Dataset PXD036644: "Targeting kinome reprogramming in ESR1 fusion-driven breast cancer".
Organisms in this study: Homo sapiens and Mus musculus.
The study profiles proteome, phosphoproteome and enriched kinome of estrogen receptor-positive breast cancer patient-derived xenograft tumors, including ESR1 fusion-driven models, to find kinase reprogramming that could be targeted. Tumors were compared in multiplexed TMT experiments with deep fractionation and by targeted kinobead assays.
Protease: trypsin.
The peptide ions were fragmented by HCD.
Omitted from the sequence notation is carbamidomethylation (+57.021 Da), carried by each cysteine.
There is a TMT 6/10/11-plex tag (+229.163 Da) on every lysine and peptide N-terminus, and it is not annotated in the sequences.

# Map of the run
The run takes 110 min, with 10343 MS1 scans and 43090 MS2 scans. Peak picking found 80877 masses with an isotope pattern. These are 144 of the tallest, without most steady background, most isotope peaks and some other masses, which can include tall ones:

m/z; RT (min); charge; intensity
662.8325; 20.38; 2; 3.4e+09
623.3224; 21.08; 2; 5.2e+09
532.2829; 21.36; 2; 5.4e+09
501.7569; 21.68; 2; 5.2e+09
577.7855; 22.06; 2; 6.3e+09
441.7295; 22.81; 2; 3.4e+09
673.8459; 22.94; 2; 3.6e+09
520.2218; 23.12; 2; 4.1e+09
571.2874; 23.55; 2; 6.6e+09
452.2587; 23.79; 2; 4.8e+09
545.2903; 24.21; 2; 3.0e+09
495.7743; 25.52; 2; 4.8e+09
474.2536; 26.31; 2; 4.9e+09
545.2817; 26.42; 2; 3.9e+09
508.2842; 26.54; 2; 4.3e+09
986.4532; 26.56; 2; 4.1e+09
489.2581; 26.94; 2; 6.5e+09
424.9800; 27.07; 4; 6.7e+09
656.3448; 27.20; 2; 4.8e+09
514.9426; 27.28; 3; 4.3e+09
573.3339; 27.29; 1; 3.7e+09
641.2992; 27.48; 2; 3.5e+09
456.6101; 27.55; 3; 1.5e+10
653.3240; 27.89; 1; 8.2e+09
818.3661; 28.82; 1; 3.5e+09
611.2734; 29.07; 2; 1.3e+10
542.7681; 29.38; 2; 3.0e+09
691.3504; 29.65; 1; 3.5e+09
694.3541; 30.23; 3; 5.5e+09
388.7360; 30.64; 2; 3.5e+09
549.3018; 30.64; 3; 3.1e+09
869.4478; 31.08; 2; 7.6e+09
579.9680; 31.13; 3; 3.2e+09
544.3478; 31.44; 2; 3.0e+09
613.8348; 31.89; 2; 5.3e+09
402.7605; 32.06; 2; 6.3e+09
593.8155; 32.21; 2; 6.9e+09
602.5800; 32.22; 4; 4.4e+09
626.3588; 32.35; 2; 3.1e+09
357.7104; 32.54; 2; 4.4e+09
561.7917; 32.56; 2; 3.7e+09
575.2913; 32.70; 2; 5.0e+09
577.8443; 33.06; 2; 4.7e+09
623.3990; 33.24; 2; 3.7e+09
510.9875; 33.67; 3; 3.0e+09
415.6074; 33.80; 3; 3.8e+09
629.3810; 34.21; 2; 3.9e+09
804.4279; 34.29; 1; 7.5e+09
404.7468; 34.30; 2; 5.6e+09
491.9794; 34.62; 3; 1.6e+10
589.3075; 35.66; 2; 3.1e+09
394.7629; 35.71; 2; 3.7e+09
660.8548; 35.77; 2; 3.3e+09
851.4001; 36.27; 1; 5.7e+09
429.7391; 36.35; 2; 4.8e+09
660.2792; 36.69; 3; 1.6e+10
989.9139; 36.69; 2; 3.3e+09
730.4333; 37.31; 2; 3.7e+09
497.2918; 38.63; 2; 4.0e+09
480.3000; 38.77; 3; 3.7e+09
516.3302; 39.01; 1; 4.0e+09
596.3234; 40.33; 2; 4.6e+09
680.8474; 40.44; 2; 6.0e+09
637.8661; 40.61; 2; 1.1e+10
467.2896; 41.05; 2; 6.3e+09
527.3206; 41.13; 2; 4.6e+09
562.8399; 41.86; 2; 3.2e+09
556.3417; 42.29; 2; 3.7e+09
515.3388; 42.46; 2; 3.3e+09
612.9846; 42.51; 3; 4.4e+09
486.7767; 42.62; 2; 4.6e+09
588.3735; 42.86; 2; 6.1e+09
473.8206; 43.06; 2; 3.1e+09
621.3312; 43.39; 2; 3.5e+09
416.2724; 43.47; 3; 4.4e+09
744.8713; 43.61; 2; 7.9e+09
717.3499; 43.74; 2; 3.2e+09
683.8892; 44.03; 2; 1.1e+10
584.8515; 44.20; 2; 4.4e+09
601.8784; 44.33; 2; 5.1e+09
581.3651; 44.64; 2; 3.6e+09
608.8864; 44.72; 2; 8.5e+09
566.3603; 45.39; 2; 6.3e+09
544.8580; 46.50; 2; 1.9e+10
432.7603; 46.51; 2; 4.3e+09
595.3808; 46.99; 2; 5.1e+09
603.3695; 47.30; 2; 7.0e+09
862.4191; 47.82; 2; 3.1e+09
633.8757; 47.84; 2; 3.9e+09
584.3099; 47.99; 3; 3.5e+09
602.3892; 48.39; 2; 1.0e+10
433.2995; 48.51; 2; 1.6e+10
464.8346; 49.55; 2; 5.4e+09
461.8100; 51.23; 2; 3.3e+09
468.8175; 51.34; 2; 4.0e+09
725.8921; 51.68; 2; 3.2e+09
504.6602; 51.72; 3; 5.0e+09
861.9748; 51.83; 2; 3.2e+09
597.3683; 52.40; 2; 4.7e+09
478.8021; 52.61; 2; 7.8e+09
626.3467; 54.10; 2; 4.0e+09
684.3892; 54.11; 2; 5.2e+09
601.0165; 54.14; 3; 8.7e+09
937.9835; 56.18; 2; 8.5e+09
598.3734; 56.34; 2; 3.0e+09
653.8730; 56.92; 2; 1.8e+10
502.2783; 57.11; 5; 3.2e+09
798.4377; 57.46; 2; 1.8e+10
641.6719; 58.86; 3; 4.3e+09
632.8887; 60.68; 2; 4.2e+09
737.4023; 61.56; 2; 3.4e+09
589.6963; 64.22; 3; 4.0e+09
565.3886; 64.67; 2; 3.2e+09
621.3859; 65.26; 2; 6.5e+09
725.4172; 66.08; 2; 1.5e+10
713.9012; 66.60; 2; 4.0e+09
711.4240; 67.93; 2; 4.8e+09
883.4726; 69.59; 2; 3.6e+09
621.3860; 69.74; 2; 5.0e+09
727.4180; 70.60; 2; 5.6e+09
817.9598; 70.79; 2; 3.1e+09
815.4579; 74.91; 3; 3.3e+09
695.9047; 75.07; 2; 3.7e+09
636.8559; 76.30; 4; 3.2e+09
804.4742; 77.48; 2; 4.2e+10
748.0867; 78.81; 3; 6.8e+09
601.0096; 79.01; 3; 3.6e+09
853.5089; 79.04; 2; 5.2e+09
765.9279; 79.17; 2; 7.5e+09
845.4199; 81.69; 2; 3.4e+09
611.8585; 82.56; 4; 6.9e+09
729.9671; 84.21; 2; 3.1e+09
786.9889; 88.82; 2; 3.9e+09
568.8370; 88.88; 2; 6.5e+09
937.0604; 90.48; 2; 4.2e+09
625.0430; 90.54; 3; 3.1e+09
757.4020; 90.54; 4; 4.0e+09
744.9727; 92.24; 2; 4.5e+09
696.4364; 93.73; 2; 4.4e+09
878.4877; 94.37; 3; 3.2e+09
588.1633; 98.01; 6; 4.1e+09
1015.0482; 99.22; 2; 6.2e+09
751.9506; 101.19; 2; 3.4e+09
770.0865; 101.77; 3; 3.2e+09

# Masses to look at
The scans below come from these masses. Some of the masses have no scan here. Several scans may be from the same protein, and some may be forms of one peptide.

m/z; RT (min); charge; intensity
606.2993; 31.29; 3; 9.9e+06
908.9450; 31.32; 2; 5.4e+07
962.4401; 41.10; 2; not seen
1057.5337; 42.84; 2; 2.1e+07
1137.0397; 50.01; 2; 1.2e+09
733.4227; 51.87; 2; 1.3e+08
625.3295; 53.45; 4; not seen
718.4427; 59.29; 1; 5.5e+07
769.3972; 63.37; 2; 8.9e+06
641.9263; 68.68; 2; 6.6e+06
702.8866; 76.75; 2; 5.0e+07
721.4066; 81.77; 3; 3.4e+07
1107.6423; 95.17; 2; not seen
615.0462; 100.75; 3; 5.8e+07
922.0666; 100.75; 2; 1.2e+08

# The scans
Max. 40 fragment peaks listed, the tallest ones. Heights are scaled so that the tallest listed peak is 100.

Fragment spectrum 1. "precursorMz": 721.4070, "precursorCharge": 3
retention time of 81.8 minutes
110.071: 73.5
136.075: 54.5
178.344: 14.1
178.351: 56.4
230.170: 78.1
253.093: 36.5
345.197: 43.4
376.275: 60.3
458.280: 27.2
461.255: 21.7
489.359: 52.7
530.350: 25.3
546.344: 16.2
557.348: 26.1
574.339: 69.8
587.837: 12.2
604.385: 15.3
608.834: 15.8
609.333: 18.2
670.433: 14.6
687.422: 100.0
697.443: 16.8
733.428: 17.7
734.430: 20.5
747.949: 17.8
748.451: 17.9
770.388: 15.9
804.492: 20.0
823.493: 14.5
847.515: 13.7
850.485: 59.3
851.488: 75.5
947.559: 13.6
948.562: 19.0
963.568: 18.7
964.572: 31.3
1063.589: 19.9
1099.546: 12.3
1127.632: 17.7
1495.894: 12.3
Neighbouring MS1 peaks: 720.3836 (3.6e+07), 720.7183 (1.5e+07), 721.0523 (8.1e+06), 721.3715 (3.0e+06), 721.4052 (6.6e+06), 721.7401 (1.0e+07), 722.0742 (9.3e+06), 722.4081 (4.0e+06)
Shortlist: {"SGSLLYLHDTLEDIK": "confident"}
Protein: Deubiquitinating protein VCPIP1 (VCPIP1, Q96JH7, Homo sapiens)
Ion assignments: 110.07 -> imm(H), 136.08 -> imm(Y), 230.17 -> cleaved tag, 253.09 -> internal HD, 376.28 -> y1, 461.26 -> b3, 489.36 -> y2, 546.34 -> a4, 574.34 -> b4, 604.39 -> y3, 687.42 -> b5, 733.43 -> y4, 850.49 -> b6, 851.49 -> y12++, 947.56 -> y6, 963.57 -> b7

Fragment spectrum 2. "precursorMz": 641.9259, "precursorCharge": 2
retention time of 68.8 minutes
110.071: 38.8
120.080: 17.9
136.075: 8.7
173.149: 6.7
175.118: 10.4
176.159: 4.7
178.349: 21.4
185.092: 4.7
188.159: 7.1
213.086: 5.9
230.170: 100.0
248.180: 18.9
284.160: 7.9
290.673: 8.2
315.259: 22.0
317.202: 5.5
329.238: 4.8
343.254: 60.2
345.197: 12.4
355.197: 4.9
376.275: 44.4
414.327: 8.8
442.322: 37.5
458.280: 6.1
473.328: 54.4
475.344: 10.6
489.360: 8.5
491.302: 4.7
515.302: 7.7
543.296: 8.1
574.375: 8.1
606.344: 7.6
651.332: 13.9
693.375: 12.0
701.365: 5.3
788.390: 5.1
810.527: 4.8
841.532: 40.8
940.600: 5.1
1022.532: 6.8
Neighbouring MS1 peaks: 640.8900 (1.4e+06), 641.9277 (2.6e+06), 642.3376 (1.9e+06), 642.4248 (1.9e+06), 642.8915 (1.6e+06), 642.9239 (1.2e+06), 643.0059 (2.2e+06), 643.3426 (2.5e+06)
Shortlist: {"LVPGLTPK": "confident"}
Protein: SANT and BTB domain regulator of class switch recombination (SANBR, Q6NSI8, Homo sapiens)
Ion assignments: 230.17 -> cleaved tag, 315.26 -> a1, 343.25 -> b1, 376.28 -> y1, 414.33 -> a2, 442.32 -> b2, 473.33 -> y2, 574.38 -> y3, 810.53 -> b6, 841.53 -> y6, 940.60 -> y7

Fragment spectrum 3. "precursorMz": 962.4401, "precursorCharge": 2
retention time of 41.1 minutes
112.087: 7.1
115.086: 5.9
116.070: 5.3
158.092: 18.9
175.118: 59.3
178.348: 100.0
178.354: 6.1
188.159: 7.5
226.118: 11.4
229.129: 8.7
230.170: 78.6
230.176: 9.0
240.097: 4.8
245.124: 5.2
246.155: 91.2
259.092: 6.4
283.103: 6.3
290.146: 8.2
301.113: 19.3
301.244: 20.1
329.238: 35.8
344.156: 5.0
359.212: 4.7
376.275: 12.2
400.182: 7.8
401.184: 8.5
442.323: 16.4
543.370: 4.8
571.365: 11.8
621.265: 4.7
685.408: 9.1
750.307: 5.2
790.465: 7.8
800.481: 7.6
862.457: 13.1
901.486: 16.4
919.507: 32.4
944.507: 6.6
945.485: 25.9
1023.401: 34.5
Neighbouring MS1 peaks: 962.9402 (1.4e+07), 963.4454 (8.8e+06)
Shortlist: {"VIENTDGSEEEMDAR": "confident"}
Protein: Myosin-11 (Myh11, O08638, Mus musculus)
Ion assignments: 112.09 -> imm(R-NH3), 158.09 -> y1-NH3, 175.12 -> y1, 229.13 -> y2-NH3, 230.17 -> cleaved tag, 246.16 -> y2, 259.09 -> internal EE, 301.24 -> a1, 329.24 -> b1, 344.16 -> y3-NH3, 442.32 -> b2, 543.37 -> a3, 571.37 -> b3, 621.27 -> y5, 685.41 -> b4, 750.31 -> y6, 901.49 -> b6, 1023.40 -> y9

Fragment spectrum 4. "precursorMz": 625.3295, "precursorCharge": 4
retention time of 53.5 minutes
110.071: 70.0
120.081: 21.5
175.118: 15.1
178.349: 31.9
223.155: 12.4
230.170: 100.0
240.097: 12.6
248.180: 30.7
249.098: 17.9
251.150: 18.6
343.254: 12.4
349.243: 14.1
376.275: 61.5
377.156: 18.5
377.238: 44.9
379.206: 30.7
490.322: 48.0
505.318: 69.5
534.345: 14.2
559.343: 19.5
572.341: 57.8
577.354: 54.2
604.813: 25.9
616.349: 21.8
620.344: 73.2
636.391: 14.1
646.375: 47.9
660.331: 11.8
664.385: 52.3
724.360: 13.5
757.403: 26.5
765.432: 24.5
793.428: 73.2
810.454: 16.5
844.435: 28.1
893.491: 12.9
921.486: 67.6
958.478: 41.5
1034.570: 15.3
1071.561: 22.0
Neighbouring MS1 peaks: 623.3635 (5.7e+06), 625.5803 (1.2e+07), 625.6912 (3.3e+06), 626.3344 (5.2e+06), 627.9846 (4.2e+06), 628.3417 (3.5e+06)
Shortlist: {"FISSEQLQQHLNSHDEK": "confident"}
Protein: PR domain zinc finger protein 10 (PRDM10, Q9NQV6, Homo sapiens)
Ion assignments: 110.07 -> imm(H), 120.08 -> imm(F), 223.16 -> internal HL-CO, 230.17 -> cleaved tag, 251.15 -> internal HL, 349.24 -> a1, 376.28 -> y1, 377.24 -> b1, 379.21 -> y4++, 490.32 -> b2, 505.32 -> y2, 559.34 -> b3-H2O, 577.35 -> b3, 604.81 -> y8++, 620.34 -> y3, 636.39 -> a4, 646.38 -> b4-H2O, 660.33 -> y9-NH3++, 664.39 -> b4, 724.36 -> y10-NH3++, 757.40 -> y4, 765.43 -> a5, 793.43 -> b5, 844.44 -> y5, 893.49 -> a6, 921.49 -> b6, 958.48 -> y6, 1034.57 -> b7, 1071.56 -> y7

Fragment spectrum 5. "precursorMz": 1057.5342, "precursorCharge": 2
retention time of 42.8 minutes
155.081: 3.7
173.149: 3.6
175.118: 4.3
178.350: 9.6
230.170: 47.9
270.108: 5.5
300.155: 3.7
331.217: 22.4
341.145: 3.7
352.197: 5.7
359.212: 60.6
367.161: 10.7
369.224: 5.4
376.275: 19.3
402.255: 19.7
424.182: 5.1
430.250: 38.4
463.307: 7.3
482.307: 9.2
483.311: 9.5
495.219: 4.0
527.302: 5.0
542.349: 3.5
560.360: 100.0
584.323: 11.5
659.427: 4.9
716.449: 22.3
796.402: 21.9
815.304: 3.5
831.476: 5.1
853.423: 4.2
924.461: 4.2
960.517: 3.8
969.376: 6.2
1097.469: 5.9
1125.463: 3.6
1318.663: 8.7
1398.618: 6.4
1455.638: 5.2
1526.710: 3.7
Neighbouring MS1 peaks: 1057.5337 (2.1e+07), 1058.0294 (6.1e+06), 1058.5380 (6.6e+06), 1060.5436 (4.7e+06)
Shortlist: {"EAPGPN(+0.98)GATEEDGVPSK": "confident"}
Protein: Choline-phosphate cytidylyltransferase A (PCYT1A, P49585, Homo sapiens)
Ion assignments: 155.08 -> internal PG, 230.17 -> cleaved tag, 270.11 -> internal GPN(+0.98), 331.22 -> a1, 341.15 -> internal PN(+0.98)GA, 359.21 -> b1, 367.16 -> internal PGPN(+0.98), 376.28 -> y1, 402.26 -> a2, 424.18 -> internal PGPN(+0.98)G, 430.25 -> b2, 463.31 -> y2, 495.22 -> internal PGPN(+0.98)GA, 527.30 -> b3, 542.35 -> y3-H2O, 560.36 -> y3, 584.32 -> b4, 659.43 -> y4, 716.45 -> y5, 796.40 -> b6, 831.48 -> y6, 853.42 -> b7, 924.46 -> b8, 960.52 -> y7, 1318.66 -> y11, 1398.62 -> b12, 1455.64 -> b13

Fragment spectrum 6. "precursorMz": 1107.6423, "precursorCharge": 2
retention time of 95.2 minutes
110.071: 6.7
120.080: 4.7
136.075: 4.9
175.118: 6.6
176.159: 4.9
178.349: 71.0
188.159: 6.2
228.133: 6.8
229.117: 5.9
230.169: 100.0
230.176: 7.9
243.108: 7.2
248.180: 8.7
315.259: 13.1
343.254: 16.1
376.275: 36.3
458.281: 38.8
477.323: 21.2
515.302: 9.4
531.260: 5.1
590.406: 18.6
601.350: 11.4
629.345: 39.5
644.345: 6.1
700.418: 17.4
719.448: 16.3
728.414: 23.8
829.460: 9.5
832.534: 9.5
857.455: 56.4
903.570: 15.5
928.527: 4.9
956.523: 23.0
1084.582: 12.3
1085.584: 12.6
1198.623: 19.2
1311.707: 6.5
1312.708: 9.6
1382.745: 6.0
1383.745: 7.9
Shortlist: {"LDGNVEVQNIAIELTK": "confident"}
Protein: Intermembrane lipid transfer protein VPS13C (Vps13c, Q8BX70, Mus musculus)
Ion assignments: 228.13 -> internal VQ, 229.12 -> internal VE, 230.17 -> cleaved tag, 243.11 -> internal QN, 315.26 -> a1, 343.25 -> b1, 376.28 -> y1, 458.28 -> b2, 477.32 -> y2, 515.30 -> b3, 590.41 -> y3, 601.35 -> a4, 629.35 -> b4, 700.42 -> a5, 719.45 -> y4, 728.41 -> b5, 829.46 -> a6, 832.53 -> y5, 857.46 -> b6, 903.57 -> y6, 928.53 -> a7, 956.52 -> b7, 1084.58 -> b8, 1085.58 -> b8 M+1, 1198.62 -> b9, 1311.71 -> b10, 1312.71 -> b10 M+1, 1382.75 -> b11, 1383.75 -> b11 M+1

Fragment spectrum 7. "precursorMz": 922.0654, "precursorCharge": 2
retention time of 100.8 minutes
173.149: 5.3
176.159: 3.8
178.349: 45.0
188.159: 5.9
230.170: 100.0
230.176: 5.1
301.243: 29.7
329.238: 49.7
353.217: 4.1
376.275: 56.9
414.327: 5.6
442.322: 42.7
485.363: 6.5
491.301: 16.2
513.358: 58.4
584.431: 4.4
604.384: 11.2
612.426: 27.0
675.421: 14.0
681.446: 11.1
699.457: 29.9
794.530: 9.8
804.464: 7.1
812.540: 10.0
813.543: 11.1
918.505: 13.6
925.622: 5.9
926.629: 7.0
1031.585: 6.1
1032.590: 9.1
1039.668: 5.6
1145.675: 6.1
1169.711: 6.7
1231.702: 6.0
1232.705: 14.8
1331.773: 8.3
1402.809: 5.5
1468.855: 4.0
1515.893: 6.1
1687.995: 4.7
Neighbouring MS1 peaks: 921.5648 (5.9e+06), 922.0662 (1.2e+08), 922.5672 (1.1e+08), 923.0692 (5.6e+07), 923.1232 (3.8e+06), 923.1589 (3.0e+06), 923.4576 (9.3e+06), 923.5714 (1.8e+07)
Shortlist: {"VLAVSLINEALDK": "confident"}
Protein: Ras GTPase-activating-like protein IQGAP3 (IQGAP3, Q86VI3, Homo sapiens)
Ion assignments: 230.17 -> cleaved tag, 301.24 -> a1, 329.24 -> b1, 376.28 -> y1, 414.33 -> a2, 442.32 -> b2, 485.36 -> a3, 491.30 -> y2, 513.36 -> b3, 584.43 -> a4, 604.38 -> y3, 612.43 -> b4, 675.42 -> y4, 681.45 -> b5-H2O, 699.46 -> b5, 794.53 -> b6-H2O, 804.46 -> y5, 812.54 -> b6, 918.51 -> y6, 925.62 -> b7, 1031.59 -> y7, 1039.67 -> b8, 1231.70 -> y9

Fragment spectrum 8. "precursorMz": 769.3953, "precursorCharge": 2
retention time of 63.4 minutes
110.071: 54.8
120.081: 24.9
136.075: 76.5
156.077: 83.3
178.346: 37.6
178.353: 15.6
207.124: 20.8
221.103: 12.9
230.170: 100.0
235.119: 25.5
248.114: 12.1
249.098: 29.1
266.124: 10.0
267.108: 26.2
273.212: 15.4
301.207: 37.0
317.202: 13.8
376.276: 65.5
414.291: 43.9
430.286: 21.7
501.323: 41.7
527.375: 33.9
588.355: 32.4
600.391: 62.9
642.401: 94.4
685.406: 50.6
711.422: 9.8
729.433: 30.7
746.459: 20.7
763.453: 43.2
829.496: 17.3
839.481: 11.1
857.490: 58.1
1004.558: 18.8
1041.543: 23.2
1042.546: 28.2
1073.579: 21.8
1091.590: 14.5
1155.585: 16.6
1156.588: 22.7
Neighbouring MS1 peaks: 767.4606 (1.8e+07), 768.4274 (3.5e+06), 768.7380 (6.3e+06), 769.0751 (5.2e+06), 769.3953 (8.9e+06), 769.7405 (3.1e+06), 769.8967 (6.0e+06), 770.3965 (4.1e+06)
Shortlist: {"ALLDSQFSYQH": "confident"}
Protein: Eukaryotic translation initiation factor 3 subunit H (EIF3H, O15372, Homo sapiens)
Ion assignments: 110.07 -> imm(H), 120.08 -> imm(F), 136.08 -> imm(Y), 156.08 -> y1, 230.17 -> cleaved tag, 266.12 -> y2-H2O, 267.11 -> y2-NH3, 273.21 -> a1, 301.21 -> b1, 414.29 -> b2, 527.38 -> b3, 642.40 -> b4, 711.42 -> b5-H2O, 729.43 -> b5, 829.50 -> a6, 839.48 -> b6-H2O, 857.49 -> b6, 1004.56 -> b7, 1073.58 -> b8-H2O, 1091.59 -> b8

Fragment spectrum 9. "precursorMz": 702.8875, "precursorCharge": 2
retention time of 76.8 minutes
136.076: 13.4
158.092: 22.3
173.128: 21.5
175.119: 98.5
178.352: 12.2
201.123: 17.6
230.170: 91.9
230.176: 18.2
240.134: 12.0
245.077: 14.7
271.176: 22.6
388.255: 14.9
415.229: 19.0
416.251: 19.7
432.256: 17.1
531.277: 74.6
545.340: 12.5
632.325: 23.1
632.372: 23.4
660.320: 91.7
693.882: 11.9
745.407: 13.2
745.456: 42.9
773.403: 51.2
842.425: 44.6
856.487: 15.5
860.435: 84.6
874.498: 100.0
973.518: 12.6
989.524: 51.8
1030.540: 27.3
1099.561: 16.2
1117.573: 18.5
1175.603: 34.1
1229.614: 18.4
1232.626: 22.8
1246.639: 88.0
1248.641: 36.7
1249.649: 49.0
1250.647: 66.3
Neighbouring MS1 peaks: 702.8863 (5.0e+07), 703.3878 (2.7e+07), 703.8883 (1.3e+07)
Shortlist: {"WDEISIGSLR": "confident"}
Protein: Molybdenum cofactor sulfurase (MOCOS, Q96EN8, Homo sapiens)
Ion assignments: 158.09 -> y1-NH3, 173.13 -> internal IS-CO, 175.12 -> y1, 201.12 -> internal IS, 230.17 -> cleaved tag, 245.08 -> internal DE, 271.18 -> y2-NH3, 388.26 -> a1, 415.23 -> y4-NH3, 416.25 -> b1, 432.26 -> y4, 531.28 -> b2, 545.34 -> y5, 632.33 -> a3, 632.37 -> y6, 660.32 -> b3, 693.88 -> prec-H2O++, 745.41 -> a4, 745.46 -> y7, 773.40 -> b4, 842.43 -> b5-H2O, 856.49 -> y8-H2O, 860.44 -> b5, 874.50 -> y8, 973.52 -> b6, 989.52 -> y9, 1030.54 -> b7, 1099.56 -> b8-H2O, 1117.57 -> b8

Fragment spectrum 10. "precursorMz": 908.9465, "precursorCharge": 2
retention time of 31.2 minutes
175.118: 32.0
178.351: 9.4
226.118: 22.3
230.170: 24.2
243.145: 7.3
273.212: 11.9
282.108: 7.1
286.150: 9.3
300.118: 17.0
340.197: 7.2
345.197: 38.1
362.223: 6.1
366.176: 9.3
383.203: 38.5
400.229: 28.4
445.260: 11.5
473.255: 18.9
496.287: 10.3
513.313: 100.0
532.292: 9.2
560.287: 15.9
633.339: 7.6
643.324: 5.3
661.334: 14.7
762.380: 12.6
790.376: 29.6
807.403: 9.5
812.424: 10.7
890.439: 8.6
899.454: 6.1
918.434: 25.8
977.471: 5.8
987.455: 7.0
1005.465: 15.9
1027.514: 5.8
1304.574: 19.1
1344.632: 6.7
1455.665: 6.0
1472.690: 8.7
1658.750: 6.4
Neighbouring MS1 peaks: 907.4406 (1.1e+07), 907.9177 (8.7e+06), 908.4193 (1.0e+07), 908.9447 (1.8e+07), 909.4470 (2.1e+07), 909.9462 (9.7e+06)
Shortlist: {"DQSTEQSPSDLPQR": "confident"}
Protein: Deubiquitinating protein VCPIP1 (VCPIP1, Q96JH7, Homo sapiens)
Ion assignments: 175.12 -> y1, 226.12 -> internal PQ, 230.17 -> cleaved tag, 282.11 -> internal PSD-H2O, 286.15 -> y2-NH3, 300.12 -> internal PSD, 345.20 -> b1, 383.20 -> y3-NH3, 400.23 -> y3, 445.26 -> a2, 473.26 -> b2, 496.29 -> y4-NH3, 513.31 -> y4, 532.29 -> a3, 560.29 -> b3, 633.34 -> a4, 643.32 -> b4-H2O, 661.33 -> b4, 762.38 -> a5, 790.38 -> b5, 812.42 -> y7, 890.44 -> a6, 899.45 -> y8, 918.43 -> b6, 977.47 -> a7, 987.46 -> b7-H2O, 1005.47 -> b7, 1027.51 -> y9, 1304.57 -> b10, 1344.63 -> y12, 1455.67 -> y13-NH3, 1472.69 -> y13

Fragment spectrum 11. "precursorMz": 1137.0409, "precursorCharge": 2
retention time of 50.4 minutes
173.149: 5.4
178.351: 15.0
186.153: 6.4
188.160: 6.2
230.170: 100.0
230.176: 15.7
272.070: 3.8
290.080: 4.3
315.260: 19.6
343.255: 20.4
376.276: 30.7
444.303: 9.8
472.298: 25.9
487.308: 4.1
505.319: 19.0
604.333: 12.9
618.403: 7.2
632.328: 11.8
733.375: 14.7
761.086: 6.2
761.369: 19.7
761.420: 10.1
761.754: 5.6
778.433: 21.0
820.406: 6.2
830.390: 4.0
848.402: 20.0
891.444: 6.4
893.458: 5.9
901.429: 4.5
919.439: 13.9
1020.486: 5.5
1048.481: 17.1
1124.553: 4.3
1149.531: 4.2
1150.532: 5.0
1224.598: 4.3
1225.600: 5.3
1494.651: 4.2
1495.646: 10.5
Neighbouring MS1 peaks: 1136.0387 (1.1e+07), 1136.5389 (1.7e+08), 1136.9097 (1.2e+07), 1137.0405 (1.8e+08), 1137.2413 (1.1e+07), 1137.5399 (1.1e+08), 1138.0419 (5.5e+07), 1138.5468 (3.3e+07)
Shortlist: unidentified
Part of the spectrum fits: IECESAETTEDCIEK, charge 2, m/z 1136.54; its peaks: 376.28 -> y1, 472.30 -> b2, 505.32 -> y2, 618.40 -> y3, 632.33 -> b3, 761.37 -> b4, 778.43 -> y4, 848.40 -> b5, 893.46 -> y5, 919.44 -> b6, 1048.48 -> b7, 1149.53 -> b8, 1224.60 -> y8, 1494.65 -> b11

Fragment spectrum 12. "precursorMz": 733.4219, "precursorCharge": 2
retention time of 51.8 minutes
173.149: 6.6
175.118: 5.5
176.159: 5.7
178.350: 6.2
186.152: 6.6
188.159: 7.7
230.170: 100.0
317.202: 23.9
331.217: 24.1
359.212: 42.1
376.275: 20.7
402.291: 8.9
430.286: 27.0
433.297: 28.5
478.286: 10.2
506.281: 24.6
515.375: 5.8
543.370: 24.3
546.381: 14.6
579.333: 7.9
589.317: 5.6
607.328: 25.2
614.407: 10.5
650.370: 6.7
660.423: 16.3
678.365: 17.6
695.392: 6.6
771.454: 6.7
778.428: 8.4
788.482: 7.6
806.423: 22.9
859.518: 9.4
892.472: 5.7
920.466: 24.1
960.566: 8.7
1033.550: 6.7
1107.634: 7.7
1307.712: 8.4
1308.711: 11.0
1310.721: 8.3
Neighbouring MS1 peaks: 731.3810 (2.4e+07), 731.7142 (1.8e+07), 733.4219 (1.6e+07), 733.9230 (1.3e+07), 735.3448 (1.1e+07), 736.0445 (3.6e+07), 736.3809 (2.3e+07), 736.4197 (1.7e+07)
Shortlist: {"EFTAQNLGK": "confident"}
Protein: Eukaryotic translation initiation factor 3 subunit H (EIF3H, O15372, Homo sapiens)
Ion assignments: 230.17 -> cleaved tag, 331.22 -> a1, 359.21 -> b1, 376.28 -> y1, 433.30 -> y2, 478.29 -> a2, 506.28 -> b2, 546.38 -> y3, 579.33 -> a3, 589.32 -> b3-H2O, 607.33 -> b3, 650.37 -> a4, 660.42 -> y4, 678.37 -> b4, 771.45 -> y5-NH3, 778.43 -> a5, 788.48 -> y5, 806.42 -> b5, 859.52 -> y6, 892.47 -> a6, 920.47 -> b6, 960.57 -> y7, 1033.55 -> b7, 1107.63 -> y8

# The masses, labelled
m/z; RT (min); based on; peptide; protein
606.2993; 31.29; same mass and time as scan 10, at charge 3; DQSTEQSPSDLPQR; VCPIP1
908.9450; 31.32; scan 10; DQSTEQSPSDLPQR; VCPIP1
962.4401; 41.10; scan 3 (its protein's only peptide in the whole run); VIENTDGSEEEMDAR; Myh11 (rests on one peptide)
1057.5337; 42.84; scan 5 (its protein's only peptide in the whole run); EAPGPN(+0.98)GATEEDGVPSK; PCYT1A (rests on one peptide)
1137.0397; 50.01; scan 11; unlabelled; -
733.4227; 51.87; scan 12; EFTAQNLGK; EIF3H
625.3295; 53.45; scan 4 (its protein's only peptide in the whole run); FISSEQLQQHLNSHDEK; PRDM10 (rests on one peptide)
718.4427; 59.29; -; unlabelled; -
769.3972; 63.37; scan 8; ALLDSQFSYQH; EIF3H
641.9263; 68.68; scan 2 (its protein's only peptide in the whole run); LVPGLTPK; SANBR (rests on one peptide)
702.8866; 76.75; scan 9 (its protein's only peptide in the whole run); WDEISIGSLR; MOCOS (rests on one peptide)
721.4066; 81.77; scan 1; SGSLLYLHDTLEDIK; VCPIP1
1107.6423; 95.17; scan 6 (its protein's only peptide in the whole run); LDGNVEVQNIAIELTK; Vps13c (rests on one peptide)
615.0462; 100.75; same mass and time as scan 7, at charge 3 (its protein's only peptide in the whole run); VLAVSLINEALDK; IQGAP3 (rests on one peptide)
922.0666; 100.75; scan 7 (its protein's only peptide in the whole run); VLAVSLINEALDK; IQGAP3 (rests on one peptide)

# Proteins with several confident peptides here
- Scans 1 and 10: 2 peptides of Deubiquitinating protein VCPIP1 (VCPIP1, Q96JH7, Homo sapiens). These scans cover residues 185-199 and 1126-1139 of its 1222 residues.
- Scans 8 and 12: 2 peptides of Eukaryotic translation initiation factor 3 subunit H (EIF3H, O15372, Homo sapiens). These scans cover residues 132-142 and 332-340 of its 352 residues.